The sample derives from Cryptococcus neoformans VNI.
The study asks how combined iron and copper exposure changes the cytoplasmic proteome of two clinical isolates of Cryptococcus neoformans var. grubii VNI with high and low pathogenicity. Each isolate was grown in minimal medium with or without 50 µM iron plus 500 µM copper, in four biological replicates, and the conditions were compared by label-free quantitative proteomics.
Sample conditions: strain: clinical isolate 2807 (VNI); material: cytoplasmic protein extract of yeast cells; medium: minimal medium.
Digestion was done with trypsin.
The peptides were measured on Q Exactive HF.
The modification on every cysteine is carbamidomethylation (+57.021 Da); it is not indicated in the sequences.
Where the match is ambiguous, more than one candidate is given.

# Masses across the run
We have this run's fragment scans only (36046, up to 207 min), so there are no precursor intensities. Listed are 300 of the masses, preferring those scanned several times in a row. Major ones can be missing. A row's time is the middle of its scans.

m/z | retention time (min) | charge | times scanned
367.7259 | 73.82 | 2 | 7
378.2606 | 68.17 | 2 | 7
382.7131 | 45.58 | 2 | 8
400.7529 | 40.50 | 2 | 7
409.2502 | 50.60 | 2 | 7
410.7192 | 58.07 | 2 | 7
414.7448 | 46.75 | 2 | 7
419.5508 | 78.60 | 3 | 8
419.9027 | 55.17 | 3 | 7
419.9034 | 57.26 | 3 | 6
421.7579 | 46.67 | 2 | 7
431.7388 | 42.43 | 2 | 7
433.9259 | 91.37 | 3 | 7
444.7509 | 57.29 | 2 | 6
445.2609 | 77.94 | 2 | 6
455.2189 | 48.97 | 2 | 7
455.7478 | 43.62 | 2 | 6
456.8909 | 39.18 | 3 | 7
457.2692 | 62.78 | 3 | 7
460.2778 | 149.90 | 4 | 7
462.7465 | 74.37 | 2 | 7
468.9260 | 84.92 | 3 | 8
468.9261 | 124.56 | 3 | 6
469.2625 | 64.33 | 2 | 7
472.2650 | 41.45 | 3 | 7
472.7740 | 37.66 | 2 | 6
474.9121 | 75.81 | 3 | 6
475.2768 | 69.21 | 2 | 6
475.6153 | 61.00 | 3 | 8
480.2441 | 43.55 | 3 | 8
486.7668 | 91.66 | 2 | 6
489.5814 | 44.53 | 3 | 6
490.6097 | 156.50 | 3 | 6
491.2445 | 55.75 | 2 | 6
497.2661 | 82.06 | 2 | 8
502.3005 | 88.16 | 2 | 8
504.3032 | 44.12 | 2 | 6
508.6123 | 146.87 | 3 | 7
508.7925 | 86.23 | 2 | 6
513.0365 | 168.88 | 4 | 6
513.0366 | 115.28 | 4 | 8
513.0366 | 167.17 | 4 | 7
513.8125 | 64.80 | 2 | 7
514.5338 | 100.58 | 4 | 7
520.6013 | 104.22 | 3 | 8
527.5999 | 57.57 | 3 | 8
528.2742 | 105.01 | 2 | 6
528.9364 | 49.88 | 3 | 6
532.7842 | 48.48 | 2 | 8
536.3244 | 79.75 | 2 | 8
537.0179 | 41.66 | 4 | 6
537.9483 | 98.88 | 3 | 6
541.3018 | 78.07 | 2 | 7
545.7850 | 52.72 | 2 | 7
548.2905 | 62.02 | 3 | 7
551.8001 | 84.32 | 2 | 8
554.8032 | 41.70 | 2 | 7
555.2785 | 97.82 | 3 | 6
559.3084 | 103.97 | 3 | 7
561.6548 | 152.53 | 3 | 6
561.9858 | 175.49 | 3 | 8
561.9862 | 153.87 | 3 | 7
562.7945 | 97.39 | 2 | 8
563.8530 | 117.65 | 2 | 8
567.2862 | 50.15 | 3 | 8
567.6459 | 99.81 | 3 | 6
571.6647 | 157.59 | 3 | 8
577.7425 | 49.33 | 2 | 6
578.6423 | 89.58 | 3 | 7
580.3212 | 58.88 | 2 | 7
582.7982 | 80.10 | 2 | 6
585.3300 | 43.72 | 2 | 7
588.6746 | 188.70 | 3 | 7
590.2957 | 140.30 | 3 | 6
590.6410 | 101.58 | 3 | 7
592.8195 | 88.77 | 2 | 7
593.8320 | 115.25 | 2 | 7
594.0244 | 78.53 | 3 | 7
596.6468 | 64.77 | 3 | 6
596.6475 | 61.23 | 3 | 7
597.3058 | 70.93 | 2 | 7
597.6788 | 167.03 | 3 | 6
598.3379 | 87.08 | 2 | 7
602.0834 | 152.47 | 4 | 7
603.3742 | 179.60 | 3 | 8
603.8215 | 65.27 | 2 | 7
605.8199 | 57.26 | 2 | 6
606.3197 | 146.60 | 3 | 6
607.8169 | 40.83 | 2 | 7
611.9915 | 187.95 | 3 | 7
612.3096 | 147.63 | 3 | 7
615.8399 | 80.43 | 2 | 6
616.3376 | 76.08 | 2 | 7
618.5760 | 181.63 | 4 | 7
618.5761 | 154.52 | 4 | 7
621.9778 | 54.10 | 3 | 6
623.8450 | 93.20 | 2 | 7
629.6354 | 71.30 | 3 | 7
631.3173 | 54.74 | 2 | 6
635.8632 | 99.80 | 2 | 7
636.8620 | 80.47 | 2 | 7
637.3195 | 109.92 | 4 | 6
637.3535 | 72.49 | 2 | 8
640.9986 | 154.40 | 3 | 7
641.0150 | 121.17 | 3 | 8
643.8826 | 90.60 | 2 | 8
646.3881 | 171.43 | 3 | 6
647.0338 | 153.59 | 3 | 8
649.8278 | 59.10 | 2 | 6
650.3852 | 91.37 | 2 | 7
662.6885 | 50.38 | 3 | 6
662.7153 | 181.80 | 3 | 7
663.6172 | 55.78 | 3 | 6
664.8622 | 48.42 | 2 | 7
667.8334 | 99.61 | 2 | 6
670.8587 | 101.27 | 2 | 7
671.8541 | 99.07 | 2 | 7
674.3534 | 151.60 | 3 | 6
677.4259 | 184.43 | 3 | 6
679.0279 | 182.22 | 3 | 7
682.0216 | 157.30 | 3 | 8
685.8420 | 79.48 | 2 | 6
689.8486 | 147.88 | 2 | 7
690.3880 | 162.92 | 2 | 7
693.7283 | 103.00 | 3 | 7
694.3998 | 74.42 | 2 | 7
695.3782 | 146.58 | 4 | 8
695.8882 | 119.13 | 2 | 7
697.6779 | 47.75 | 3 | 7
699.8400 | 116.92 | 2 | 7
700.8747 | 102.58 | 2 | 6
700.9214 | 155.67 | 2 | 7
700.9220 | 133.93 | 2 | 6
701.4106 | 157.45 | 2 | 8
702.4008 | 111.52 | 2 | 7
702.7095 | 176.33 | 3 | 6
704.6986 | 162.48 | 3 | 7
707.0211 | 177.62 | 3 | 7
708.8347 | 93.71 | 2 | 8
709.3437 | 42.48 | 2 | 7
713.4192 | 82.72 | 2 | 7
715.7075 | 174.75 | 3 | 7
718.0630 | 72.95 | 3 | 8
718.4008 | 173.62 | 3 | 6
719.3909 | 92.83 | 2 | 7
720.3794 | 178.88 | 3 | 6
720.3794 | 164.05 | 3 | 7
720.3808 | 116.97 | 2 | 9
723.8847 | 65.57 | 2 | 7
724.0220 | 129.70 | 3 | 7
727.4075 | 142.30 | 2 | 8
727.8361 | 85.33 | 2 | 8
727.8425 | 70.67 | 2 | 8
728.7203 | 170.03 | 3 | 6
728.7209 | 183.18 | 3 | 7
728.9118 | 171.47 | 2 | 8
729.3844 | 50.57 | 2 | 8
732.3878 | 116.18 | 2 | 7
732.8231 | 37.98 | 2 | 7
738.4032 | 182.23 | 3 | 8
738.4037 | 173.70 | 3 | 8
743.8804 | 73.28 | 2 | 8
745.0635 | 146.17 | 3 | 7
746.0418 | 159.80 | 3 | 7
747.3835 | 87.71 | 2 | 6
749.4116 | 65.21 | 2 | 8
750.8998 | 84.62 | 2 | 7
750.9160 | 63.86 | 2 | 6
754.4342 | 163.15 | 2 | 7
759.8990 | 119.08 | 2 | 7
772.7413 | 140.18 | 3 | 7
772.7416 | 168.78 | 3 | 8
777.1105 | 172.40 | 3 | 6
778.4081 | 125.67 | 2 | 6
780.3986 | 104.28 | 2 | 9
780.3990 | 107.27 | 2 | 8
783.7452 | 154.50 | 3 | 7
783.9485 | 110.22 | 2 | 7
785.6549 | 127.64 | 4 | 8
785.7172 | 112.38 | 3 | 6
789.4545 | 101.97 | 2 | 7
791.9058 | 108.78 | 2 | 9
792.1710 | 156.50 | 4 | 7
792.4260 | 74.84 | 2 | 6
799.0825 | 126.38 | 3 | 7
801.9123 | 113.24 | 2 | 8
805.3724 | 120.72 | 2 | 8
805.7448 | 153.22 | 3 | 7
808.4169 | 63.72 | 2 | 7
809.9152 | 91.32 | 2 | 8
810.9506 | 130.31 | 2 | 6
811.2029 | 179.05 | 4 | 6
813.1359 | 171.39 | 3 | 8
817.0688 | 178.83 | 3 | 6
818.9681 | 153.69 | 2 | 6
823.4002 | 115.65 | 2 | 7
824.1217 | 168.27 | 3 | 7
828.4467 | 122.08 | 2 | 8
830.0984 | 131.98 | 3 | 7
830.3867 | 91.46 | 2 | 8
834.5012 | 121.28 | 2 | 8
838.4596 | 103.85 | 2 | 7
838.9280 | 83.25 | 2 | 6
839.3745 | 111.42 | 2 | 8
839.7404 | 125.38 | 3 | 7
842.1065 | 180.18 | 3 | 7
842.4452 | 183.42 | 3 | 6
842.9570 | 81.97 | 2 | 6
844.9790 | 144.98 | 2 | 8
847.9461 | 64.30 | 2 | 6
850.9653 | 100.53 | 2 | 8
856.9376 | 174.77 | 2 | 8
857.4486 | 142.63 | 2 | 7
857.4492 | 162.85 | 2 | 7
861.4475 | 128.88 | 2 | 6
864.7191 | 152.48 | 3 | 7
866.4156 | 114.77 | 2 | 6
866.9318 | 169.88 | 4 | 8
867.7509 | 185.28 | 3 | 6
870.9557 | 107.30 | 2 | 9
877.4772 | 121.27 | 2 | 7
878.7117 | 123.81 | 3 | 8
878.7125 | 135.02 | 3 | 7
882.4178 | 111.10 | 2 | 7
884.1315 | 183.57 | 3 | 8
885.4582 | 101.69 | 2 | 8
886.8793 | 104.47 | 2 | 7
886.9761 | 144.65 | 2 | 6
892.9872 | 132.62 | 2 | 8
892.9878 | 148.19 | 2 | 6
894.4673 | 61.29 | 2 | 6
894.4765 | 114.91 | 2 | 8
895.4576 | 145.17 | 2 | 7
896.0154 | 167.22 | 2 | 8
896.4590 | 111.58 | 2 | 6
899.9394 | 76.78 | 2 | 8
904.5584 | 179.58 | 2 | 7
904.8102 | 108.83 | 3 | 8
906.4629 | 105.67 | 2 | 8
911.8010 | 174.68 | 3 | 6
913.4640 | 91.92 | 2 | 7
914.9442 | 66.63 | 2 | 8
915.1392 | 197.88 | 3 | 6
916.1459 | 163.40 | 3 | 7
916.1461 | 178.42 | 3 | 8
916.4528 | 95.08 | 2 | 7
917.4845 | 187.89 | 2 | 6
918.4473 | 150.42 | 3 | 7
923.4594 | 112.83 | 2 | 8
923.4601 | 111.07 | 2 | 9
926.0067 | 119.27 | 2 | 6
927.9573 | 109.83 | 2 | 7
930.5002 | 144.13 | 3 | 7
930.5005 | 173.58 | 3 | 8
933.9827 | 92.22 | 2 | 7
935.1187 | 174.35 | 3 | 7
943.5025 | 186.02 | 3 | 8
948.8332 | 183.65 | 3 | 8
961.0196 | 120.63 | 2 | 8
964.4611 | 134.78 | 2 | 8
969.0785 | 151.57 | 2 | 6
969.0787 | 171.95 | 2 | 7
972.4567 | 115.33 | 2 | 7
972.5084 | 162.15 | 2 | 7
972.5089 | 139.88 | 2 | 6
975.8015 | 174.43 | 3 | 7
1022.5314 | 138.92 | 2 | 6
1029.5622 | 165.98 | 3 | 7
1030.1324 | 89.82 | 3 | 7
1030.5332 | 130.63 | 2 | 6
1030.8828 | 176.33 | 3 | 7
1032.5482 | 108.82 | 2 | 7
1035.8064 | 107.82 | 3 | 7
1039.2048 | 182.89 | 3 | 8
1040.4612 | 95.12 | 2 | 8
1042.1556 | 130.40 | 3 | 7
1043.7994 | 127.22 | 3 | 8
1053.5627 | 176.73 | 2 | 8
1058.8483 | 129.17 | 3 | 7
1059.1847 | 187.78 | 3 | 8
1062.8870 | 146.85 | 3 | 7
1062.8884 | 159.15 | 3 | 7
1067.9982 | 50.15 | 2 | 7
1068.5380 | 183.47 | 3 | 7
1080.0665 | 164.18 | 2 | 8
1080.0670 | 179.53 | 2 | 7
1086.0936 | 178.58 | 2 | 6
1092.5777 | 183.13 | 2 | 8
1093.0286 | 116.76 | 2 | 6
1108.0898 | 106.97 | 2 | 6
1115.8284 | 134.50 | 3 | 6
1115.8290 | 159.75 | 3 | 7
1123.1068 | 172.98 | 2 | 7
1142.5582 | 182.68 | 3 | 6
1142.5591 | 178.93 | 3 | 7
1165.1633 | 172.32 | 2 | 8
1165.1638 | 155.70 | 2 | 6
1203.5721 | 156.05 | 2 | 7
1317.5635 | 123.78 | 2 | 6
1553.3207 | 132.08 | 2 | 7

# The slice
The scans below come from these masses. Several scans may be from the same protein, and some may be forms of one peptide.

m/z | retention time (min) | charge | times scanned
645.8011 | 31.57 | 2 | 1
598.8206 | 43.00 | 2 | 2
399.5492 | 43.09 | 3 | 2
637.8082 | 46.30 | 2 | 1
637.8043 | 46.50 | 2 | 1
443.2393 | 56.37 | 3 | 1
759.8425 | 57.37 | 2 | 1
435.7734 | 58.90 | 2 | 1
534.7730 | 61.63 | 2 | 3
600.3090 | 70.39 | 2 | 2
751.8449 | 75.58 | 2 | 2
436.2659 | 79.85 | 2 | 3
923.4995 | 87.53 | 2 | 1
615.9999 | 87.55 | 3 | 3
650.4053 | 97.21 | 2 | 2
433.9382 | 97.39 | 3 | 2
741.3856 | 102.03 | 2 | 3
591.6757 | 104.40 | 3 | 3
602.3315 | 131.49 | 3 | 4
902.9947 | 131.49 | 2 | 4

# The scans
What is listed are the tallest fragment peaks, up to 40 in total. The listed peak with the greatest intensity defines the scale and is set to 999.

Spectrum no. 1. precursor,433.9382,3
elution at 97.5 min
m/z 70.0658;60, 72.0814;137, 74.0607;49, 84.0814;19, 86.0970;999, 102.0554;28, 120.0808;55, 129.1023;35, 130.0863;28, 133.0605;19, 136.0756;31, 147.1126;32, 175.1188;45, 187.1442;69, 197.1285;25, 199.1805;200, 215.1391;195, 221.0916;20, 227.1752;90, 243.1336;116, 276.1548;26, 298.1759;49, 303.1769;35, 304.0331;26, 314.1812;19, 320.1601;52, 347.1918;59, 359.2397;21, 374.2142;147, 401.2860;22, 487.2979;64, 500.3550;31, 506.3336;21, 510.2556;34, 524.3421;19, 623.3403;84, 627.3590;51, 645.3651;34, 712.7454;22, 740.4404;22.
Candidate: LILTTLGTLAQR (99%)
From: Urease (URE1, O13465)
Assigned peaks:
ion	m/z
Imm-L/I	86.0970
a(2)	199.1805
int(LT)	215.1391
y(3)	374.2142
b(2)	227.1752
int(LT-CO)	187.1442
y(4)	487.2979
y(6)-H2O	627.3590
Imm-T	74.0607
y(1)	175.1188
y(2)	303.1769
y(6)	645.3651
int(LT-H2O)	197.1285
y(7)-H2O	740.4404
b(5)-H2O	524.3421
y(6)-H2O^2	314.1812

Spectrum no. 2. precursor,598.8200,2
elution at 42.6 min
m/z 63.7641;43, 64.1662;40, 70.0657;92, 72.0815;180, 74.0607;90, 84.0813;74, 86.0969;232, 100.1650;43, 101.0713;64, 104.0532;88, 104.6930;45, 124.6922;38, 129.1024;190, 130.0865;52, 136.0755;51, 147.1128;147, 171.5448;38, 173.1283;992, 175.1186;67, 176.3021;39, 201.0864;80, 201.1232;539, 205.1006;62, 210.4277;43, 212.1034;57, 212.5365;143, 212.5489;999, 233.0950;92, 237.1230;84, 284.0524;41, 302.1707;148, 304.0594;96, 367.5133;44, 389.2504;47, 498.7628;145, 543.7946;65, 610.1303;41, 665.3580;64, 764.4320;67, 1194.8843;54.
Candidate: TVTMVEFGGKK (99%)
From: Urease (URE1, O13465)
Assigned peaks:
ion	m/z
a(2)	173.1283
b(2)	201.1232
y(1)-H2O	129.1024
Imm-V	72.0815
b(3)	302.1707
y(1)	147.1128
y(9)^2	498.7628
int(TM)	233.0950
a(1)	74.0607
Imm-M	104.0532
Imm-K-NH3	84.0813
y(7)	764.4320
y(6)	665.3580
int(TM-CO)	205.1006
y(1)-NH3	130.0865
y(4)	389.2504

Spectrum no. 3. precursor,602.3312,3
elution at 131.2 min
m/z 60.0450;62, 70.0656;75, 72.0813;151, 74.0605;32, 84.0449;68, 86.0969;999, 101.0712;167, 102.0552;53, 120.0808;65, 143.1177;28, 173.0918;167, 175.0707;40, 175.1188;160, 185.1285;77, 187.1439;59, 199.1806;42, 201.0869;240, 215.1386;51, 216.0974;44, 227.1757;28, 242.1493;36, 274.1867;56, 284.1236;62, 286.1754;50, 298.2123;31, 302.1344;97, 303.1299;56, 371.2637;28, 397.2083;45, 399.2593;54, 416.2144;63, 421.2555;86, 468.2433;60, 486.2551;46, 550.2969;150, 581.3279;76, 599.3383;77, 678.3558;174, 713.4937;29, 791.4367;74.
Candidate: AETIALISSQLQEFVR (99%)
From: Urease (URE1, O13465)
Assigned peaks:
ion	m/z
Imm-L/I	86.0969
b(2)	201.0869
y(5)	678.3558
Imm-Q	101.0712
a(2)	173.0918
y(1)	175.1188
Imm-V	72.0813
y(4)	550.2969
b(3)	302.1344
y(3)	421.2555
int(IA)	185.1285
b(6)	599.3383
b(6)-H2O	581.3279
y(6)	791.4367
Imm-E-H2O	84.0449
Imm-F	120.0808
int(ISSQ)	416.2144
Imm-S	60.0450
b(3)-H2O	284.1236
b(5)-H2O	468.2433
int(TI-CO)	187.1439
y(2)	274.1867
int(SSQ)	303.1299
int(TIAL)	399.2593
Imm-E	102.0552
int(TI)	215.1386
int(TIA)	286.1754
b(5)	486.2551
b(4)-H2O	397.2083
int(SQ)	216.0974
int(LI-CO)	199.1806
int(SS)	175.0707
int(QL)	242.1493
Imm-T	74.0605
int(IAL)	298.2123
int(LI)	227.1757

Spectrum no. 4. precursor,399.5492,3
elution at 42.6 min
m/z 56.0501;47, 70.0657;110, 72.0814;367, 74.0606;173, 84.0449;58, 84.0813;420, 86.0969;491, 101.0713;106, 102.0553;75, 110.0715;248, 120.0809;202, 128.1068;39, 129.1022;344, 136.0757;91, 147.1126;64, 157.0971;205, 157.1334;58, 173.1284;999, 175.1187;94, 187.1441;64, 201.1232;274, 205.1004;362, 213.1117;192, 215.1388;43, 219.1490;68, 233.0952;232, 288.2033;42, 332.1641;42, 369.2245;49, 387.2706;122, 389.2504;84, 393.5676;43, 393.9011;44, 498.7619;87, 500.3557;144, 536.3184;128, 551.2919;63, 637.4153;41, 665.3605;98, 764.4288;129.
Same neutral mass as scan 2, at another charge and at about the same time. The peaks in common include scan 2's b(2), y(1), y(4), y(6), y(7) and y(9)^2.
Candidate: TVTMVEFGGKK (99%)
From: Urease (URE1, O13465)
Assigned peaks:
ion	m/z
a(2)	173.1284
Imm-K-NH3	84.0813
Imm-V	72.0814
y(1)-H2O	129.1022
b(2)	201.1232
Imm-F	120.0809
y(1)^2	74.0606
y(7)	764.4288
y(5)	536.3184
y(6)	665.3605
y(9)^2	498.7619
y(4)	389.2504
Imm-E	102.0553
y(1)	147.1126
Imm-E-H2O	84.0449
int(VTM)	332.1641

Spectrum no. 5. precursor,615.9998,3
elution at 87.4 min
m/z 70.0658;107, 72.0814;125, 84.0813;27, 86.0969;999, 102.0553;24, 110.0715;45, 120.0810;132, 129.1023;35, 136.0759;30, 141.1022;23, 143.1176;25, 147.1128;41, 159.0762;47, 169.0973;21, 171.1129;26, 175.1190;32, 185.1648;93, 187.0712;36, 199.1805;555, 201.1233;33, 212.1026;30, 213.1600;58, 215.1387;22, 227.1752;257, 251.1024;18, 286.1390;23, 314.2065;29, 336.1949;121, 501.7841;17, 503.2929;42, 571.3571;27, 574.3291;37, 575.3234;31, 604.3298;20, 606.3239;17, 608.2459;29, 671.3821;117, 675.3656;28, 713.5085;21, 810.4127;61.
Candidate: LLSYGYHLDIPAGTAVR (90%)
From: Urease (URE1, O13465)
Assigned peaks:
ion	m/z
Imm-L/I	86.0969
a(2)	199.1805
b(2)	227.1752
Imm-V	72.0814
y(7)^2	336.1949
y(7)	671.3821
Imm-P	70.0658
y(15)^2	810.4127
int(GT)	159.0762
Imm-H	110.0715
y(5)	503.2929
y(6)	574.3291
int(LS)	201.1233
y(1)	175.1190
y(11)^2	575.3234
Imm-Y	136.0759
b(3)	314.2065
int(AV)	171.1129
int(AV-CO)	143.1176
int(PA-CO)	141.1022
int(PA)	169.0973
int(SY)	251.1024

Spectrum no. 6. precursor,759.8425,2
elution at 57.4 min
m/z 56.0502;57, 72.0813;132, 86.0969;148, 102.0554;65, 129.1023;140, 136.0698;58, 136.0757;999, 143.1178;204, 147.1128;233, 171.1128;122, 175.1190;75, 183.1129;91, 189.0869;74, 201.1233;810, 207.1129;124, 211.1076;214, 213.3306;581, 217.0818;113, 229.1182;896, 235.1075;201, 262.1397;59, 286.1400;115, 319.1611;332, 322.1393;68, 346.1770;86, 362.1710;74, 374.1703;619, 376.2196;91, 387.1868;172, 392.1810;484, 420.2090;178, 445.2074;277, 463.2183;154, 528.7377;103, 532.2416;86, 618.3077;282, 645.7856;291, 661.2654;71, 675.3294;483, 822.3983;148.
Candidate: EVYASM[Oxidation]FGPTTGDK (99%)
From: Urease (URE1, O13465)
Assigned peaks:
ion	m/z
Imm-Y	136.0757
b(2)	229.1182
a(2)	201.1233
b(3)-H2O	374.1703
b(3)	392.1810
y(7)	675.3294
y(3)	319.1611
y(12)^2	645.7856
y(6)	618.3077
b(4)-H2O	445.2074
y(1)	147.1128
b(2)-H2O	211.1076
int(YA)	235.1075
y(4)	420.2090
b(4)	463.2183
y(8)	822.3983
y(1)-H2O	129.1023
Imm-V	72.0813
int(YA-CO)	207.1129
y(10)^2	528.7377
b(5)-H2O	532.2416
int(YAS)	322.1393
a(1)	102.0554
y(2)	262.1397

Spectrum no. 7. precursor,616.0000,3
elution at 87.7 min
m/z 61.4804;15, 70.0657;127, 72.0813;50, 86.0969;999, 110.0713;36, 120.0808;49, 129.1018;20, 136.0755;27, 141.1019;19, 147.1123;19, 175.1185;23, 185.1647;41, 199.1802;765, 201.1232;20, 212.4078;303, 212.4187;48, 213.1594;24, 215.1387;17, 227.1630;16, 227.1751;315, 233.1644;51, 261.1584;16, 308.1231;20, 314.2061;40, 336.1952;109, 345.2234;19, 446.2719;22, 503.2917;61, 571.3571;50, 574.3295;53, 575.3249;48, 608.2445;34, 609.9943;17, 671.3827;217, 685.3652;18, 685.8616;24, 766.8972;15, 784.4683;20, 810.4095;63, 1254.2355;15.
Same precursor as scan 5 and at about the same time. Recurring here: scan 5's b(3), y(1), y(5), y(6), y(7), y(7)^2, y(11)^2 and y(15)^2.
Candidate: LLSYGYHLDIPAGTAVR (99%)
From: Urease (URE1, O13465)
Assigned peaks:
ion	m/z
Imm-L/I	86.0969
a(2)	199.1802
b(2)	227.1751
y(7)	671.3827
Imm-P	70.0657
y(7)^2	336.1952
y(15)^2	810.4095
y(5)	503.2917
y(6)	574.3295
Imm-V	72.0813
y(11)^2	575.3249
b(3)	314.2061
Imm-H	110.0713
Imm-Y	136.0755
y(13)^2 isotope	685.8616
y(1)	175.1185
y(4)	446.2719
int(SYG)	308.1231
int(LS)	201.1232
y(8)	784.4683
y(3)	345.2234
y(13)^2	685.3652
parent-H2O^3	609.9943
y(14)^2	766.8972

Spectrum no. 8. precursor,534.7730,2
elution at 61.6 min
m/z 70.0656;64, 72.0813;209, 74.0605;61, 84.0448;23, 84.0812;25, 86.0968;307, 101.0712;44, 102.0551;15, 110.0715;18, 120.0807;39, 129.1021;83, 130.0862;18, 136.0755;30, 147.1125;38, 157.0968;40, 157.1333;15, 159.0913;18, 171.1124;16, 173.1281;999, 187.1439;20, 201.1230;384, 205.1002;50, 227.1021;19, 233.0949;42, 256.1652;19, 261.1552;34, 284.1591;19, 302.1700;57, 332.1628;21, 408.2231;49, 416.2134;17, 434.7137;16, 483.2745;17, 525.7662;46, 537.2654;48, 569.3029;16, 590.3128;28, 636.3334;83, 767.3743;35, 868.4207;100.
Against scan 2, this peptide measures about 128.09 Da lighter. The peaks in common include scan 2's b(2), b(3) and y(1). Moved by the same mass, divided by the ion's charge: that scan's y(4) to 261.1552 (y(3) here), y(6) to 537.2654 (y(5) here), y(7) to 636.3334 (y(6) here), y(9)^2 to 434.7137 (y(8)^2 here).
Candidate: TVTMVEFGGK (99%)
From: Urease (URE1, O13465)
Assigned peaks:
ion	m/z
a(2)	173.1281
b(2)	201.1230
Imm-V	72.0813
y(8)	868.4207
y(1)-H2O	129.1021
y(6)	636.3334
a(1)	74.0605
b(3)	302.1700
int(TM-CO)	205.1002
y(4)	408.2231
y(5)	537.2654
parent-H2O^2	525.7662
int(TM)	233.0949
Imm-F	120.0807
y(1)	147.1125
y(7)	767.3743
y(3)	261.1552
Imm-K-NH3	84.0812
Imm-E-H2O	84.0448
int(VTM)	332.1628
b(3)-H2O	284.1591
y(1)-NH3	130.0862
y(8)^2	434.7137
Imm-E	102.0551

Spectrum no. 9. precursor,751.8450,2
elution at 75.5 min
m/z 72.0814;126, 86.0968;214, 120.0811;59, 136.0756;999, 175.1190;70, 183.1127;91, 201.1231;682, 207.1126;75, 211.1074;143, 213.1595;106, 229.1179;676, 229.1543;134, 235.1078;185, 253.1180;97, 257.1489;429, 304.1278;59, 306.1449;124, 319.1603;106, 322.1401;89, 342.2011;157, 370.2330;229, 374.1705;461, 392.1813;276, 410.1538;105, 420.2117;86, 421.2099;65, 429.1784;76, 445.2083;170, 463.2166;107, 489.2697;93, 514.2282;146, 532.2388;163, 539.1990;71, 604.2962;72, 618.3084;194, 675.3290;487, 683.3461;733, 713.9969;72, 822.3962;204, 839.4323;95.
Against scan 6, this peptide measures about 15.99 Da lighter. Shared peaks include scan 6's b(2), b(3), b(4), y(3), y(4), y(6), y(7) and y(8).
Candidate: EVYASMFGPTTGDK (99%)
From: Urease (URE1, O13465)
Assigned peaks:
ion	m/z
Imm-Y	136.0756
a(2)	201.1231
b(2)	229.1179
y(7)	675.3290
b(3)-H2O	374.1705
b(3)	392.1813
y(8)	822.3962
y(6)	618.3084
int(YA)	235.1078
b(4)-H2O	445.2083
b(5)-H2O	532.2388
b(2)-H2O	211.1074
Imm-V	72.0814
b(4)	463.2166
y(3)	319.1603
int(YAS)	322.1401
y(4)	420.2117
int(YA-CO)	207.1126
int(VYAS)	421.2099
int(YAS-H2O)	304.1278
Imm-F	120.0811

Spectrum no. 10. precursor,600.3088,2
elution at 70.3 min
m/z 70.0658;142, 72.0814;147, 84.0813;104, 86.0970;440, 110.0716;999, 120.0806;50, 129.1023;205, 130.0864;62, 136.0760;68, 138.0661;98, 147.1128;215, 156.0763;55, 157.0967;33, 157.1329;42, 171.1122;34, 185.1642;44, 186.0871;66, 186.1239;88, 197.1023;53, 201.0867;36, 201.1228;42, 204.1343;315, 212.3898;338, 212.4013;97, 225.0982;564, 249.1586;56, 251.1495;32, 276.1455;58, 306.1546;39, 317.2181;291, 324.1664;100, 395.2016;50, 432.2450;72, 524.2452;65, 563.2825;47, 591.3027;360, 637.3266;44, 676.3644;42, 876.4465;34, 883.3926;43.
Candidate: HSVAELMDLGK (99%)
From: Urease (URE1, O13465)
Assigned peaks:
ion	m/z
Imm-H	110.0716
b(2)	225.0982
Imm-L/I	86.0970
parent-H2O^2	591.3027
y(2)	204.1343
y(3)	317.2181
y(1)	147.1128
y(1)-H2O	129.1023
Imm-V	72.0814
Imm-K-NH3	84.0813
b(3)	324.1664
y(2)-H2O	186.1239
y(4)	432.2450
b(5)	524.2452
y(1)-NH3	130.0864
a(2)	197.1023
b(4)	395.2016
y(5)	563.2825
b(6)	637.3266
b(8)	883.3926
y(6)	676.3644
b(3)-H2O	306.1546
int(AE)	201.0867
int(VA)	171.1122
y(8)	876.4465

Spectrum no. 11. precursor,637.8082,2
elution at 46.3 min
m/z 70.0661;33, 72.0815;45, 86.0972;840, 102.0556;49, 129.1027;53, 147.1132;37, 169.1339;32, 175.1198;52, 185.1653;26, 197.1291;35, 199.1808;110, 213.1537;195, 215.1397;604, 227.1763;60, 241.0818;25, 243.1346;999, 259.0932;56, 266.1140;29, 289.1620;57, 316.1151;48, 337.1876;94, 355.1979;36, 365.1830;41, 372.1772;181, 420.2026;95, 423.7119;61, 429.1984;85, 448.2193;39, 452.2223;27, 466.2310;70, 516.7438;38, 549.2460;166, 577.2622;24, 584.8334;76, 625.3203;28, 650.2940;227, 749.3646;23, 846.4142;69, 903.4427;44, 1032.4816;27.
Candidate: IEEGPVTEMNR (99%)
From: Urease (URE1, O13465)
Assigned peaks:
ion	m/z
b(2)	243.1346
Imm-L/I	86.0972
a(2)	215.1397
y(5)	650.2940
b(3)	372.1772
y(4)	549.2460
y(3)	420.2026
b(4)	429.1984
y(7)	846.4142
y(7)^2	423.7119
y(2)	289.1620
int(EE)	259.0932
y(1)	175.1198
Imm-E	102.0556
int(EEG)	316.1151
Imm-V	72.0815
y(8)	903.4427
y(9)^2	516.7438
int(GPVT)	355.1979
int(PV)	197.1291
Imm-P	70.0661
int(PV-CO)	169.1339
b(6)	625.3203
y(8)^2	452.2223
y(9)	1032.4816
int(EE-H2O)	241.0818
y(6)	749.3646

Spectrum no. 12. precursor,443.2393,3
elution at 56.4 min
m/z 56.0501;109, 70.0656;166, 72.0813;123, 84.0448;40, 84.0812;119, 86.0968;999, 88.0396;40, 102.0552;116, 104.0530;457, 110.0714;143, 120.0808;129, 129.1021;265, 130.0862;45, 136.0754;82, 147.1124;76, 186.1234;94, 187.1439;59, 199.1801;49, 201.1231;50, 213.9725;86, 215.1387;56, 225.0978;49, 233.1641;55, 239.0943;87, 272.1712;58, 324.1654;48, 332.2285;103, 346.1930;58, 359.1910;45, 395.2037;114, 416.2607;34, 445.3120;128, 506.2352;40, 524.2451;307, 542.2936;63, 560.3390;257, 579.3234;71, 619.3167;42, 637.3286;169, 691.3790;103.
Against scan 10, the neutral mass is about 128.09 Da heavier. Recurring here: scan 10's b(2), b(3), b(4), b(5), b(6) and y(1). Moved by the same mass: scan 10's y(2) to 332.2285 (y(3) here), y(3) to 445.3120 (y(4) here), y(4) to 560.3390 (y(5) here), y(5) to 691.3790 (y(6) here).
Candidate: HSVAELMDLGKK (99%)
From: Urease (URE1, O13465)
Assigned peaks:
ion	m/z
Imm-L/I	86.0968
Imm-M	104.0530
b(5)	524.2451
y(1)-H2O	129.1021
y(5)	560.3390
b(6)	637.3286
Imm-H	110.0714
y(4)	445.3120
Imm-V	72.0813
Imm-K-NH3	84.0812
Imm-E	102.0552
b(4)	395.2037
y(6)	691.3790
y(3)	332.2285
int(GK)	186.1234
y(1)	147.1124
y(6)^2	346.1930
b(2)	225.0978
b(3)	324.1654
y(1)-NH3	130.0862
b(6)-H2O	619.3167
Imm-E-H2O	84.0448
Imm-D	88.0396
b(5)-H2O	506.2352

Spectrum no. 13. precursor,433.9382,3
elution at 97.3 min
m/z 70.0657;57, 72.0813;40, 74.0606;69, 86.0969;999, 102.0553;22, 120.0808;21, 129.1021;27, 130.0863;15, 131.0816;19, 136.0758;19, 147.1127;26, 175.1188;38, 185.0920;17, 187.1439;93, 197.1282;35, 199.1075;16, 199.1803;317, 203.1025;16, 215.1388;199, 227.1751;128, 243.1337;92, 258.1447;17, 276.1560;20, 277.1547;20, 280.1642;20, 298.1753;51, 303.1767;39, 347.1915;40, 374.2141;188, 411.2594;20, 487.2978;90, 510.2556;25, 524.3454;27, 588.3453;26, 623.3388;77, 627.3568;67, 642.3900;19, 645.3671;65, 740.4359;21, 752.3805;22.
Same precursor as scan 1 and at about the same time. The peaks in common include scan 1's b(2), y(1), y(2), y(3), y(4) and y(6).
Candidate: LILTTLGTLAQR (99%)
From: Urease (URE1, O13465)
Assigned peaks:
ion	m/z
Imm-L/I	86.0969
a(2)	199.1803
int(LT)	215.1388
y(3)	374.2141
b(2)	227.1751
int(LT-CO)	187.1439
y(4)	487.2978
Imm-T	74.0606
y(6)-H2O	627.3568
y(6)	645.3671
y(2)	303.1767
y(1)	175.1188
int(LT-H2O)	197.1282
b(5)-H2O	524.3454
y(5)	588.3453
y(7)-H2O	740.4359
int(TT-H2O)	185.0920
int(TT)	203.1025

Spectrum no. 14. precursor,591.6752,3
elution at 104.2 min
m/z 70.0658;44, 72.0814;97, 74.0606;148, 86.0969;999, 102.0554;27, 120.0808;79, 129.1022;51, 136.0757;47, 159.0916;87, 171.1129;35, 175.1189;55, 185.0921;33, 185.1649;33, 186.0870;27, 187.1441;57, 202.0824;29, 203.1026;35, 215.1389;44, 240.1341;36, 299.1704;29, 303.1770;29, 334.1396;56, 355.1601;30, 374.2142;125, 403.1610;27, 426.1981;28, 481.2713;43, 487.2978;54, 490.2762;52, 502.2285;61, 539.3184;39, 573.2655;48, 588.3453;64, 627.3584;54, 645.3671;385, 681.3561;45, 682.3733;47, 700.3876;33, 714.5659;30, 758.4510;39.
Compared with scan 1, this peptide measures about 473.21 Da heavier. Shared peaks include that scan's y(1), y(2), y(3), y(4) and y(6). Shifted by that mass: that scan's b(2) to 700.3876 (b(6) here).
Candidate: ETDKLILTTLGTLAQR (99%)
From: Urease (URE1, O13465)
Assigned peaks:
ion	m/z
Imm-L/I	86.0969
y(6)	645.3671
Imm-T	74.0606
y(3)	374.2142
y(5)	588.3453
int(LT-CO)	187.1441
y(1)	175.1189
y(4)	487.2978
y(6)-H2O	627.3584
b(6)-H2O	682.3733
int(LT)	215.1389
y(7)	758.4510
a(2)	203.1026
int(LG)	171.1129
b(6)	700.3876
y(2)	303.1770
a(1)	102.0554

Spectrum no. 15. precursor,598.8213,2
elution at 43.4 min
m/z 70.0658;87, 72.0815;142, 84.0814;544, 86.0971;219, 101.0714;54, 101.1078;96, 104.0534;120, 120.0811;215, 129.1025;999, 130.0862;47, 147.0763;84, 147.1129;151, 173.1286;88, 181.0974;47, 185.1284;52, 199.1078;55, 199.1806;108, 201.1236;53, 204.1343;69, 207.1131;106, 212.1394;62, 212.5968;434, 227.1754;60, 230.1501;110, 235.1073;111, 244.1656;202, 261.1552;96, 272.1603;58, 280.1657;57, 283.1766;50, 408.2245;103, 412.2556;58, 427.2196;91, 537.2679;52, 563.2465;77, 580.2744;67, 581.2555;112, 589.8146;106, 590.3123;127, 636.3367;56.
Relative to scan 8, this peptide measures about 128.10 Da heavier. The peaks in common include that scan's y(1), y(3), y(4), y(5) and y(6).
Candidate: KTVTMVEFGGK (99%)
From: Urease (URE1, O13465)
Assigned peaks:
ion	m/z
y(1)-H2O	129.1025
Imm-K-NH3	84.0814
Imm-F	120.0811
y(1)	147.1129
Imm-V	72.0815
parent-NH3^2	590.3123
Imm-M	104.0534
b(2)	230.1501
parent-H2O^2	589.8146
y(4)	408.2245
a(1)	101.1078
y(3)	261.1552
y(2)	204.1343
b(2)-H2O	212.1394
b(4)-H2O	412.2556
y(6)	636.3367
y(5)	537.2679
y(1)-NH3	130.0862

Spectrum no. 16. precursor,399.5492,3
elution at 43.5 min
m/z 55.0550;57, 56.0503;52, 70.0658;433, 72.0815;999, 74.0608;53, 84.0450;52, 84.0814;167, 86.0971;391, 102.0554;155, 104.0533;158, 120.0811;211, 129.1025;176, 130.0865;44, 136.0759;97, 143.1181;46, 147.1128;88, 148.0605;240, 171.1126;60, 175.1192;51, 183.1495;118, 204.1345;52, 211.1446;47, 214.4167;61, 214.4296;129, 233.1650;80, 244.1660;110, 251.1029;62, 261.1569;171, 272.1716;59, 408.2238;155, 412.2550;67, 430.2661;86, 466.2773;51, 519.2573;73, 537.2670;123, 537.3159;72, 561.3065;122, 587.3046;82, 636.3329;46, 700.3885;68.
The same neutral mass as scan 15, at another charge and at about the same time. Recurring here: scan 15's y(1), y(2), y(3), y(4), y(5) and y(6).
Candidate: KTVTMVEFGGK (99%)
From: Urease (URE1, O13465)
Assigned peaks:
ion	m/z
Imm-V	72.0815
Imm-F	120.0811
y(1)-H2O	129.1025
y(3)	261.1569
Imm-K-NH3	84.0814
Imm-M	104.0533
Imm-E	102.0554
y(4)	408.2238
y(5)	537.2670
b(5)	561.3065
y(1)	147.1128
b(4)	430.2661
y(5)-H2O	519.2573
b(4)-H2O	412.2550
y(1)^2	74.0608
Imm-E-H2O	84.0450
y(2)	204.1345
y(6)	636.3329
y(1)-NH3	130.0865

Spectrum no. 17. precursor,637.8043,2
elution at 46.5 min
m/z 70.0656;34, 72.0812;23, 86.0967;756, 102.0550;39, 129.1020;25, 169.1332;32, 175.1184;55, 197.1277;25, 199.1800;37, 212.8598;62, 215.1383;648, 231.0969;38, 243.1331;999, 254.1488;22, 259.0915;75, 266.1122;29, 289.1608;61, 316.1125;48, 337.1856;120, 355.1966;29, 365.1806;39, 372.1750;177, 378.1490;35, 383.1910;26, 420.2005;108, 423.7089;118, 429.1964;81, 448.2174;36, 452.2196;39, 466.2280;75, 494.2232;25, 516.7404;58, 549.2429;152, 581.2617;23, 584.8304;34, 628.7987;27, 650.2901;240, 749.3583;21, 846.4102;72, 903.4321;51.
Same precursor as scan 11 and at about the same time. The peaks in common include that scan's y(4), y(5), y(6), y(7), y(7)^2, y(8), y(8)^2 and y(9)^2.
Candidate: IEEGPVTEMNR (99%)
From: Urease (URE1, O13465)
Assigned peaks:
ion	m/z
b(2)	243.1331
Imm-L/I	86.0967
a(2)	215.1383
y(5)	650.2901
b(3)	372.1750
y(4)	549.2429
y(7)^2	423.7089
y(3)	420.2005
b(4)	429.1964
int(EE)	259.0915
y(7)	846.4102
y(2)	289.1608
y(9)^2	516.7404
y(1)	175.1184
y(8)	903.4321
int(EEG)	316.1125
Imm-E	102.0550
y(8)^2	452.2196
int(TE)	231.0969
Imm-P	70.0656
int(PV-CO)	169.1332
int(GPVT)	355.1966
parent-H2O^2	628.7987
int(EGPV)	383.1910
int(PV)	197.1277
y(10)^2	581.2617
Imm-V	72.0812
int(GPV)	254.1488
y(6)	749.3583

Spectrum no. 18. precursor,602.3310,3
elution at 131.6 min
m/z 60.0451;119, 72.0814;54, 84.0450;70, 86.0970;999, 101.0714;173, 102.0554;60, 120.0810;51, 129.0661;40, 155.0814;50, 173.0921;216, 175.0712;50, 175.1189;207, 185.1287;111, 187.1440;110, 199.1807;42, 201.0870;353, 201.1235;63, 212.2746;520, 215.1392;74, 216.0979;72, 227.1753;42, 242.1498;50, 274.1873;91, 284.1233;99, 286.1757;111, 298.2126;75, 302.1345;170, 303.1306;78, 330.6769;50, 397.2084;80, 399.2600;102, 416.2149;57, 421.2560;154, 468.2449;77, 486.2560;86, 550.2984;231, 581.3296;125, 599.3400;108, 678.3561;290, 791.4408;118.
The same precursor as scan 3 and at about the same time. The peaks in common include that scan's b(5), b(6), y(1), y(2), y(3), y(4), y(5) and y(6).
Candidate: AETIALISSQLQEFVR (99%)
From: Urease (URE1, O13465)
Assigned peaks:
ion	m/z
Imm-L/I	86.0970
b(2)	201.0870
y(5)	678.3561
y(4)	550.2984
a(2)	173.0921
y(1)	175.1189
Imm-Q	101.0714
b(3)	302.1345
y(3)	421.2560
b(6)-H2O	581.3296
Imm-S	60.0451
y(6)	791.4408
int(TIA)	286.1757
int(IA)	185.1287
int(TI-CO)	187.1440
b(6)	599.3400
int(TIAL)	399.2600
b(3)-H2O	284.1233
y(2)	274.1873
b(5)	486.2560
b(4)-H2O	397.2084
int(SSQ)	303.1306
b(5)-H2O	468.2449
int(IAL)	298.2126
int(TI)	215.1392
int(SQ)	216.0979
Imm-E-H2O	84.0450
int(IS)	201.1235
Imm-E	102.0554
int(ISSQ)	416.2149
Imm-V	72.0814
Imm-F	120.0810
y(5)-H2O^2	330.6769
int(SS)	175.0712
int(QL)	242.1498
int(LI)	227.1753
int(LI-CO)	199.1807

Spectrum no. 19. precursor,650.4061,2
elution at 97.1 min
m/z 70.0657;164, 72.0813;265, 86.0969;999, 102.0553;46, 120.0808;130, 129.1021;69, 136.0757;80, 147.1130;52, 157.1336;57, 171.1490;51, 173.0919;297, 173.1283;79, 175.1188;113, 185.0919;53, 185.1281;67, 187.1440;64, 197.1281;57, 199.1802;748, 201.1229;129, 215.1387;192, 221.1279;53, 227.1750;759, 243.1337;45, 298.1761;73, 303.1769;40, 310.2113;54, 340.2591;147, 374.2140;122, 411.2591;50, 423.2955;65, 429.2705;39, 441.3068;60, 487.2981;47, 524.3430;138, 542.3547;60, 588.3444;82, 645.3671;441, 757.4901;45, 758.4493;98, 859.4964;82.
Same neutral mass as scan 1, at another charge and at about the same time. The peaks in common include that scan's b(2), y(1), y(2), y(3), y(4) and y(6).
Candidate: LILTTLGTLAQR (99%)
From: Urease (URE1, O13465)
Assigned peaks:
ion	m/z
Imm-L/I	86.0969
b(2)	227.1750
a(2)	199.1802
y(6)	645.3671
int(LT)	215.1387
b(3)	340.2591
b(5)-H2O	524.3430
y(3)	374.2140
y(1)	175.1188
y(7)	758.4493
y(8)	859.4964
y(5)	588.3444
int(LA)	185.1281
b(4)-H2O	423.2955
int(LT-CO)	187.1440
b(5)	542.3547
b(4)	441.3068
int(LA-CO)	157.1336
int(LT-H2O)	197.1281
y(4)	487.2981
y(2)	303.1769
int(ILTT)	429.2705

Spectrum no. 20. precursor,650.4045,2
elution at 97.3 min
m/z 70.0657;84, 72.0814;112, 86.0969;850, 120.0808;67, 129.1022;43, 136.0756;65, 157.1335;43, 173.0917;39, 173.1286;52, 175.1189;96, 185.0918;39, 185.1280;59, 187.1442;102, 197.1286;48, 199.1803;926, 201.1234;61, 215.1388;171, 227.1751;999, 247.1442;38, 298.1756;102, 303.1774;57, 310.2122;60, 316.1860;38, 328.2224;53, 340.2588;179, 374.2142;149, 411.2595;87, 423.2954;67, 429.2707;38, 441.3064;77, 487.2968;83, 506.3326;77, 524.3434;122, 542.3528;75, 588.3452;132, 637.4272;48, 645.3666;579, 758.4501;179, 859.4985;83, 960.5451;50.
The same neutral mass as scan 1, in a different charge state and at about the same time. Recurring here: scan 1's b(2), y(1), y(2), y(3), y(4) and y(6).
Candidate: LILTTLGTLAQR (99%)
From: Urease (URE1, O13465)
Assigned peaks:
ion	m/z
b(2)	227.1751
a(2)	199.1803
Imm-L/I	86.0969
y(6)	645.3666
y(7)	758.4501
b(3)	340.2588
int(LT)	215.1388
y(3)	374.2142
y(5)	588.3452
b(5)-H2O	524.3434
int(LTT-H2O)	298.1756
int(LT-CO)	187.1442
y(1)	175.1189
y(4)	487.2968
y(8)	859.4985
b(4)	441.3064
b(5)	542.3528
b(4)-H2O	423.2954
int(ILT-H2O)	310.2122
int(LA)	185.1280
y(2)	303.1774
int(ILT)	328.2224
y(9)	960.5451
b(6)-H2O	637.4272
int(LT-H2O)	197.1286
int(LA-CO)	157.1335
int(LTT)	316.1860
int(ILTT)	429.2707

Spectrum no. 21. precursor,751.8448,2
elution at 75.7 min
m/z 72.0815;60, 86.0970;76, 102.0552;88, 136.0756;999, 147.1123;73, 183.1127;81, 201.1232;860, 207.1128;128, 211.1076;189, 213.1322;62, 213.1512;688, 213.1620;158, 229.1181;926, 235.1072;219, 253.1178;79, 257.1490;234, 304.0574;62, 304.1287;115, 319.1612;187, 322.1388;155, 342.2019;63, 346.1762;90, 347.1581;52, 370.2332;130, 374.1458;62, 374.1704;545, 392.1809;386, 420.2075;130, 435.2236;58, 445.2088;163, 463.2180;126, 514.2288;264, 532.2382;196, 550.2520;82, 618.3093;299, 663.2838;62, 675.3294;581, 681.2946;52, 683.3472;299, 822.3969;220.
Same precursor as scan 9 and at about the same time. Recurring here: scan 9's b(2), b(3), b(4), y(3), y(4), y(6), y(7) and y(8).
Candidate: EVYASMFGPTTGDK (99%)
From: Urease (URE1, O13465)
Assigned peaks:
ion	m/z
Imm-Y	136.0756
b(2)	229.1181
a(2)	201.1232
y(7)	675.3294
b(3)-H2O	374.1704
b(3)	392.1809
y(6)	618.3093
y(8)	822.3969
int(YA)	235.1072
b(5)-H2O	532.2382
b(2)-H2O	211.1076
y(3)	319.1612
b(4)-H2O	445.2088
int(YAS)	322.1388
y(4)	420.2075
int(YA-CO)	207.1128
b(4)	463.2180
int(YAS-H2O)	304.1287
a(1)	102.0552
b(5)	550.2520
y(1)	147.1123
b(6)-H2O	663.2838
Imm-V	72.0815
a(4)	435.2236
b(6)	681.2946

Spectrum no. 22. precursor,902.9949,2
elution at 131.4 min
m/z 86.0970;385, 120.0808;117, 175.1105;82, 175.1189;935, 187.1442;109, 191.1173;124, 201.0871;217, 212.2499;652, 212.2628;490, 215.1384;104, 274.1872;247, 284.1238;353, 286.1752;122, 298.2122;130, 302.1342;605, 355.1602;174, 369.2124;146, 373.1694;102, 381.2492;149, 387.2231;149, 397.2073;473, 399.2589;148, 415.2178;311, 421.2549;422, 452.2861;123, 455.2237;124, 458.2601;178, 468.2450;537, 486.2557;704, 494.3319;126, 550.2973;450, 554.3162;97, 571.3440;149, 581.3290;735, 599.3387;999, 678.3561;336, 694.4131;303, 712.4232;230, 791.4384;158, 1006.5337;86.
Same neutral mass as scan 3, at another charge and at about the same time. Recurring here: scan 3's b(5), b(6), y(1), y(2), y(3), y(4), y(5) and y(6).
Candidate: AETIALISSQLQEFVR (99%)
From: Urease (URE1, O13465)
Assigned peaks:
ion	m/z
b(6)	599.3387
y(1)	175.1189
b(6)-H2O	581.3290
b(5)	486.2557
b(3)	302.1342
b(5)-H2O	468.2450
b(4)-H2O	397.2073
y(4)	550.2973
y(3)	421.2549
Imm-L/I	86.0970
b(3)-H2O	284.1238
y(5)	678.3561
b(4)	415.2178
b(7)-H2O	694.4131
y(2)	274.1872
b(7)	712.4232
b(2)	201.0871
a(5)	458.2601
y(6)	791.4384
a(4)	387.2231
a(6)	571.3440
int(TIAL)	399.2589
int(IAL)	298.2122
int(TIA)	286.1752
Imm-F	120.0808
int(TI-CO)	187.1442
int(TI)	215.1384
y(8)	1006.5337

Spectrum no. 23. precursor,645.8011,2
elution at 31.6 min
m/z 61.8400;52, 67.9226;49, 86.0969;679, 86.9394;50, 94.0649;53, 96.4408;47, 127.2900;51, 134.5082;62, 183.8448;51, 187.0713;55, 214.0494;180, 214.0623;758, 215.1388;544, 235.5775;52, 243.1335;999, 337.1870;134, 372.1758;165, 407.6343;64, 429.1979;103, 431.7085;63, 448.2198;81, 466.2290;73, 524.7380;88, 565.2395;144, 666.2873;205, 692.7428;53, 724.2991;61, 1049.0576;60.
Against scan 11, this peptide measures about 15.99 Da heavier. The peaks in common include that scan's b(2), b(3) and b(4). Moved by the same mass, divided by the ion's charge: scan 11's y(4) to 565.2395, y(5) to 666.2873, y(7)^2 to 431.7085, y(9)^2 to 524.7380.
Candidate: IEEGPVTEM[Oxidation]NR (99%)
From: Urease (URE1, O13465)
Assigned peaks:
ion	m/z
b(2)	243.1335
Imm-L/I	86.0969
a(2)	215.1388
y(5)	666.2873
b(3)	372.1758
y(4)	565.2395
b(4)	429.1979
y(9)^2	524.7380
y(7)^2	431.7085
int(EG)	187.0713

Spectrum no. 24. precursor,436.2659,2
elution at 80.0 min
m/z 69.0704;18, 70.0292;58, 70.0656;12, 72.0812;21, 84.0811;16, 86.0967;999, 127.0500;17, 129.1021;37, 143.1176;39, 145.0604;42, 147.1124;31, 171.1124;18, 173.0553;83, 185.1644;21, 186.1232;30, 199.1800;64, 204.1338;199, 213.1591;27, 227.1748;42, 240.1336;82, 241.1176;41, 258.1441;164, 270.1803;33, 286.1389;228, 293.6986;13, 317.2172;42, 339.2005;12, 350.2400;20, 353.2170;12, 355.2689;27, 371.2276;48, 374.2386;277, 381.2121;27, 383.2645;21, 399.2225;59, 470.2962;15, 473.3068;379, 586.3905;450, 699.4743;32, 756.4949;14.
Candidate: N[Deamidated]GIIVGIGK (99%)
From: Urease (URE1, O13465)
Assigned peaks:
ion	m/z
Imm-L/I	86.0967
y(6)	586.3905
y(5)	473.3068
y(4)	374.2386
b(3)	286.1389
y(2)	204.1338
a(3)	258.1441
b(2)	173.0553
int(II-CO)	199.1800
b(4)	399.2225
a(4)	371.2276
a(2)	145.0604
int(II)	227.1748
y(3)	317.2172
int(GI-CO)	143.1176
y(1)-H2O	129.1021
int(IVG)	270.1803
y(7)	699.4743
y(1)	147.1124
y(2)-H2O	186.1232
b(4)-H2O	381.2121
int(IV)	213.1591
int(GIIV)	383.2645
int(IV-CO)	185.1644
Imm-V	72.0812
y(7)^2	350.2400
int(GI)	171.1124
Imm-K-NH3	84.0811
y(8)	756.4949
y(6)^2	293.6986

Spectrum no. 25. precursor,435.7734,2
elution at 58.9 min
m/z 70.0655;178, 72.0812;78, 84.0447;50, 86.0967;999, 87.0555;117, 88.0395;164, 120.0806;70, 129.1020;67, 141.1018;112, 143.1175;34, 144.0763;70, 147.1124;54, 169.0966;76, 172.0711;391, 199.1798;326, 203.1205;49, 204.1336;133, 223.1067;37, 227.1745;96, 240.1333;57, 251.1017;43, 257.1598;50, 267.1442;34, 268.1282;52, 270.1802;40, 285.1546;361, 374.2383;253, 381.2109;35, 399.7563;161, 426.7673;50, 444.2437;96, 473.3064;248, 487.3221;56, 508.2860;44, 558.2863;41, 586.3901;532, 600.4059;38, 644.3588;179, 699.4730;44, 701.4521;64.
Compared with scan 24, the neutral mass is about 0.99 Da lighter. Shared peaks include that scan's y(1), y(2), y(4), y(5), y(6) and y(7). Shifted by that mass: that scan's b(2) to 172.0711, b(3) to 285.1546.
Candidate: NGIIVGIGK (99%)
From: Urease (URE1, O13465)
Assigned peaks:
ion	m/z
Imm-L/I	86.0967
y(6)	586.3901
b(2)	172.0711
b(3)	285.1546
int(II-CO)	199.1798
y(4)	374.2383
y(5)	473.3064
y(2)	204.1336
a(1)	87.0555
int(II)	227.1745
Imm-V	72.0812
a(2)	144.0763
y(1)-H2O	129.1020
y(1)	147.1124
b(3)-NH3	268.1282
parent-H2O^2	426.7673
a(3)	257.1598
y(7)	699.4730
int(IVG)	270.1802
b(4)-NH3	381.2109
b(3)-H2O	267.1442

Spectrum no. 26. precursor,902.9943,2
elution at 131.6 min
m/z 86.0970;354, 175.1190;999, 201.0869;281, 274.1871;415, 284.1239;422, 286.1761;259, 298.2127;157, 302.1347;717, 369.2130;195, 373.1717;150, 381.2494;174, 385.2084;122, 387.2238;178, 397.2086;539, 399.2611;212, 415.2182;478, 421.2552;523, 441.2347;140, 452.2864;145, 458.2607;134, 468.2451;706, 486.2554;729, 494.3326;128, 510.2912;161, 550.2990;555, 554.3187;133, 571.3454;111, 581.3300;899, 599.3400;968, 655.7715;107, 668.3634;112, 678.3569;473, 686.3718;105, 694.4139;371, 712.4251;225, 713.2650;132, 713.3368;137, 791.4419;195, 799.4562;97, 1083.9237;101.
Same precursor as scan 22 and at about the same time. The peaks in common include that scan's b(6), b(7), y(1), y(2), y(3), y(4), y(5) and y(6).
Candidate: AETIALISSQLQEFVR (99%)
From: Urease (URE1, O13465)
Assigned peaks:
ion	m/z
y(1)	175.1190
b(6)	599.3400
b(6)-H2O	581.3300
b(5)	486.2554
b(3)	302.1347
b(5)-H2O	468.2451
y(4)	550.2990
b(4)-H2O	397.2086
y(3)	421.2552
b(4)	415.2182
y(5)	678.3569
b(3)-H2O	284.1239
y(2)	274.1871
b(7)-H2O	694.4139
Imm-L/I	86.0970
b(2)	201.0869
int(TIA)	286.1761
b(7)	712.4251
int(TIAL)	399.2611
y(6)	791.4419
a(4)	387.2238
int(IAL)	298.2127
a(5)	458.2607
a(6)	571.3454
b(8)	799.4562

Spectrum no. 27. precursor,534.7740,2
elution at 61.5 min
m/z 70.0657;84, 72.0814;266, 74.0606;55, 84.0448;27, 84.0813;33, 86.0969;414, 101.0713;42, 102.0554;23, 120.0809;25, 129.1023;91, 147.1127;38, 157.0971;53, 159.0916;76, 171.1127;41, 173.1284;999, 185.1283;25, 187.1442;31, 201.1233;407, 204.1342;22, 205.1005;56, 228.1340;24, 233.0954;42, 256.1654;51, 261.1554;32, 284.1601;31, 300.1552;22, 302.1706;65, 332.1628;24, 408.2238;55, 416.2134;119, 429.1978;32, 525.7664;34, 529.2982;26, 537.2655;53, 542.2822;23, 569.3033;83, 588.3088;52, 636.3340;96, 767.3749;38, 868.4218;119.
Same precursor as scan 8 and at about the same time. Shared peaks include that scan's b(3), y(1), y(3), y(4), y(5), y(6), y(7) and y(8).
Candidate: TVTMVEFGGK (99%)
From: Urease (URE1, O13465)
Assigned peaks:
ion	m/z
a(2)	173.1284
b(2)	201.1233
Imm-V	72.0814
y(8)	868.4218
y(6)	636.3340
y(1)-H2O	129.1023
b(3)	302.1706
int(TM-CO)	205.1005
y(4)	408.2238
a(1)	74.0606
y(5)	537.2655
int(TM)	233.0954
y(7)	767.3749
y(1)	147.1127
parent-H2O^2	525.7664
Imm-K-NH3	84.0813
y(3)	261.1554
b(3)-H2O	284.1601
Imm-E-H2O	84.0448
Imm-F	120.0809
int(VTM)	332.1628
Imm-E	102.0554
y(2)	204.1342

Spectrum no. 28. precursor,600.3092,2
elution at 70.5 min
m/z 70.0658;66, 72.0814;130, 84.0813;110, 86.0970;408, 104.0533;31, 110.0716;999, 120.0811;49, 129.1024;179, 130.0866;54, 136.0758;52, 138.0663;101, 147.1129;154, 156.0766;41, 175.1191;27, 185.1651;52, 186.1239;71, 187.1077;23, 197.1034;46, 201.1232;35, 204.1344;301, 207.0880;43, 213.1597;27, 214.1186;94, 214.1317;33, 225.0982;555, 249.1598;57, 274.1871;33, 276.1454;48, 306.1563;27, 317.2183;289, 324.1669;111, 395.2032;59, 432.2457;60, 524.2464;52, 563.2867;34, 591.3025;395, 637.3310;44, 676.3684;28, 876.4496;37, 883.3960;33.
The same precursor as scan 10 and at about the same time. Shared peaks include scan 10's b(8), y(1), y(2), y(3), y(4), y(5), y(6) and y(8).
Candidate: HSVAELMDLGK (99%)
From: Urease (URE1, O13465)
Assigned peaks:
ion	m/z
Imm-H	110.0716
b(2)	225.0982
Imm-L/I	86.0970
parent-H2O^2	591.3025
y(2)	204.1344
y(3)	317.2183
y(1)-H2O	129.1024
y(1)	147.1129
Imm-V	72.0814
b(3)	324.1669
Imm-K-NH3	84.0813
y(2)-H2O	186.1239
y(4)	432.2457
b(4)	395.2032
y(1)-NH3	130.0866
b(5)	524.2464
a(2)	197.1034
b(6)	637.3310
b(2)-H2O	207.0880
y(8)	876.4496
y(5)	563.2867
b(8)	883.3960
Imm-M	104.0533
y(6)	676.3684
b(3)-H2O	306.1563
y(2)-NH3	187.1077

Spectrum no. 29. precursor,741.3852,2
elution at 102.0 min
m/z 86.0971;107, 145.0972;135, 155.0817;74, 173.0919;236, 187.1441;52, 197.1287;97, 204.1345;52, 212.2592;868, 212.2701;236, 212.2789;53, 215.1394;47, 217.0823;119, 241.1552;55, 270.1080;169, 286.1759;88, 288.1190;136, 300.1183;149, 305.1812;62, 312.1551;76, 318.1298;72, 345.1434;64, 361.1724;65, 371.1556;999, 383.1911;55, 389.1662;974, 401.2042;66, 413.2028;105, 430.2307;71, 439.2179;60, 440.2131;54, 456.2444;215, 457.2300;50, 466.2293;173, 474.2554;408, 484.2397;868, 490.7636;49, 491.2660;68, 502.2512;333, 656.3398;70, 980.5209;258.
Candidate: ATDTIPLNFGFTGK (99%)
From: Urease (URE1, O13465)
Assigned peaks:
ion	m/z
b(4)-H2O	371.1556
b(4)	389.1662
b(5)-H2O	484.2397
a(5)	474.2554
b(5)	502.2512
y(9)	980.5209
b(2)	173.0919
b(3)-H2O	270.1080
int(TDT-H2O)	300.1183
b(3)	288.1190
a(2)	145.0972
int(TD)	217.0823
Imm-L/I	86.0971
int(TI-H2O)	197.1287
b(2)-H2O	155.0817
int(TDT)	318.1298
y(6)	656.3398
y(5)-H2O	491.2660
a(4)	361.1724
y(3)	305.1812
y(2)	204.1345
int(TI-CO)	187.1441
y(9)^2	490.7636
int(TI)	215.1394

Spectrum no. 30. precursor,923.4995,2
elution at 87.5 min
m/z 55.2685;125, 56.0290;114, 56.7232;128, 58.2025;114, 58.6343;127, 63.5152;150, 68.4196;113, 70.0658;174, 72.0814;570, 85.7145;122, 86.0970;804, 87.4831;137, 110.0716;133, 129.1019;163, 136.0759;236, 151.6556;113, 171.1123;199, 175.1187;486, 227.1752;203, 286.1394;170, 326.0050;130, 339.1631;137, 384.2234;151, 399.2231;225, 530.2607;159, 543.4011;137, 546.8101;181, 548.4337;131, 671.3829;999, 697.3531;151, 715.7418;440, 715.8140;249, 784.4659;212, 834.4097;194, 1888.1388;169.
The same neutral mass as scan 7, at another charge and at about the same time. Shared peaks include scan 7's b(2), y(1), y(7) and y(8).
Candidate: LLSYGYHLDIPAGTAVR (90%)
From: Urease (URE1, O13465)
Assigned peaks:
ion	m/z
y(7)	671.3829
Imm-L/I	86.0970
Imm-V	72.0814
y(1)	175.1187
Imm-Y	136.0759
y(8)	784.4659
b(2)	227.1752
int(AV)	171.1123
b(7)	834.4097
Imm-P	70.0658
y(8)-NH3^2	384.2234
b(6)	697.3531
Imm-H	110.0716

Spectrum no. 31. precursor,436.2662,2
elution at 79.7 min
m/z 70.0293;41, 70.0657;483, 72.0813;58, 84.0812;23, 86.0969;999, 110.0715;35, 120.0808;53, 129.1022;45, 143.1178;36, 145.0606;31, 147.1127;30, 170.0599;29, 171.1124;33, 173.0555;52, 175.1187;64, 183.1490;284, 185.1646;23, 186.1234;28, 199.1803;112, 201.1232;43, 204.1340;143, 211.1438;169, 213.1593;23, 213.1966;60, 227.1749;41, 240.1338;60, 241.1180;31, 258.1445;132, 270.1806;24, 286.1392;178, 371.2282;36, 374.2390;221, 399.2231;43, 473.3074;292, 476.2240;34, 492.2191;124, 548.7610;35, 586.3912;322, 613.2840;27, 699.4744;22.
Same precursor as scan 24 and at about the same time. The peaks in common include scan 24's b(3), b(4), y(1), y(2), y(4), y(5), y(6) and y(7).
Candidate: N[Deamidated]GIIVGIGK (98%)
From: Urease (URE1, O13465)
Assigned peaks:
ion	m/z
Imm-L/I	86.0969
y(6)	586.3912
y(5)	473.3074
y(4)	374.2390
b(3)	286.1392
y(2)	204.1340
a(3)	258.1445
int(II-CO)	199.1803
Imm-V	72.0813
b(2)	173.0555
y(1)-H2O	129.1022
b(4)	399.2231
int(II)	227.1749
a(4)	371.2282
int(GI-CO)	143.1178
int(GI)	171.1124
a(2)	145.0606
y(1)	147.1127
y(2)-H2O	186.1234
int(IVG)	270.1806
int(IV)	213.1593
Imm-K-NH3	84.0812
int(IV-CO)	185.1646
y(7)	699.4744

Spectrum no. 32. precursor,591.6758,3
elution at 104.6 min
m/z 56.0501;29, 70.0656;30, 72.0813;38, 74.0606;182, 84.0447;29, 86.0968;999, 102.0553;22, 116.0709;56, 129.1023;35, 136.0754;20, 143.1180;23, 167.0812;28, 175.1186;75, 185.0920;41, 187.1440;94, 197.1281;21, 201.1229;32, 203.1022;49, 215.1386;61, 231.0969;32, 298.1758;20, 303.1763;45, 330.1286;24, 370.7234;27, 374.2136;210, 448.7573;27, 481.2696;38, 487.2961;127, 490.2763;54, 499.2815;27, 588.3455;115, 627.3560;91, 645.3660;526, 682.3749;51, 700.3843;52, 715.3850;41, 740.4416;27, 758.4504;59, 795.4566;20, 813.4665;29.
Same precursor as scan 14 and at about the same time. Recurring here: scan 14's b(6), y(1), y(2), y(3), y(4), y(5), y(6) and y(7).
Candidate: ETDKLILTTLGTLAQR (99%)
From: Urease (URE1, O13465)
Assigned peaks:
ion	m/z
Imm-L/I	86.0968
y(6)	645.3660
y(3)	374.2136
Imm-T	74.0606
y(4)	487.2961
y(5)	588.3455
int(LT-CO)	187.1440
y(6)-H2O	627.3560
y(1)	175.1186
int(LT)	215.1386
y(7)	758.4504
b(6)	700.3843
b(6)-H2O	682.3749
a(2)	203.1022
y(2)	303.1763
b(2)	231.0969
b(7)	813.4665
Imm-E-H2O	84.0447
b(9)-H2O^2	499.2815
y(7)-H2O^2	370.7234
y(7)-H2O	740.4416
b(8)-H2O^2	448.7573
a(1)	102.0553
int(LT-H2O)	197.1281
b(7)-H2O	795.4566

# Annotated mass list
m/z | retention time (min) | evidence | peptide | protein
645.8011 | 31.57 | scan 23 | IEEGPVTEM[Oxidation]NR | URE1
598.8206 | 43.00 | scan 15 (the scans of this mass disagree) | KTVTMVEFGGK | URE1
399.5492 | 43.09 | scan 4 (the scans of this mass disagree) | TVTMVEFGGKK | URE1
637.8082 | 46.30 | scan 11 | IEEGPVTEMNR | URE1
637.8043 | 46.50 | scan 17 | IEEGPVTEMNR | URE1
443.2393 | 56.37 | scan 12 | HSVAELMDLGKK | URE1
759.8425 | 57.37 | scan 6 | EVYASM[Oxidation]FGPTTGDK | URE1
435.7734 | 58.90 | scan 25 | NGIIVGIGK | URE1
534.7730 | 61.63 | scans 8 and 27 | TVTMVEFGGK | URE1
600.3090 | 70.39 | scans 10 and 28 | HSVAELMDLGK | URE1
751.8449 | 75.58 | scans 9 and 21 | EVYASMFGPTTGDK | URE1
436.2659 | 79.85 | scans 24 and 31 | N[Deamidated]GIIVGIGK | URE1
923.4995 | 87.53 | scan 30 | LLSYGYHLDIPAGTAVR | URE1
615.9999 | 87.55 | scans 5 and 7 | LLSYGYHLDIPAGTAVR | URE1
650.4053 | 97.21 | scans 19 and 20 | LILTTLGTLAQR | URE1
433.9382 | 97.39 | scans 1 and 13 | LILTTLGTLAQR | URE1
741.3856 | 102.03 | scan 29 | ATDTIPLNFGFTGK | URE1
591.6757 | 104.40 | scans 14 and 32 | ETDKLILTTLGTLAQR | URE1
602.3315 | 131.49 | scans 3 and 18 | AETIALISSQLQEFVR | URE1
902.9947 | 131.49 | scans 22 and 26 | AETIALISSQLQEFVR | URE1

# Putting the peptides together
- Scans 1, 2, 3, 4, 5, 6, 7, 8, 9, 10, 11, 12, 13, 14, 15, 16, 17, 18, 19, 20, 21, 22, 23, 24, 25, 26, 27, 28, 29, 30, 31 and 32: 13 peptides of Urease (URE1, O13465). These scans cover residues 7-22, 33-48, 52-63, 186-202, 209-220, 259-283, 354-362 and 449-462 of its 833 residues.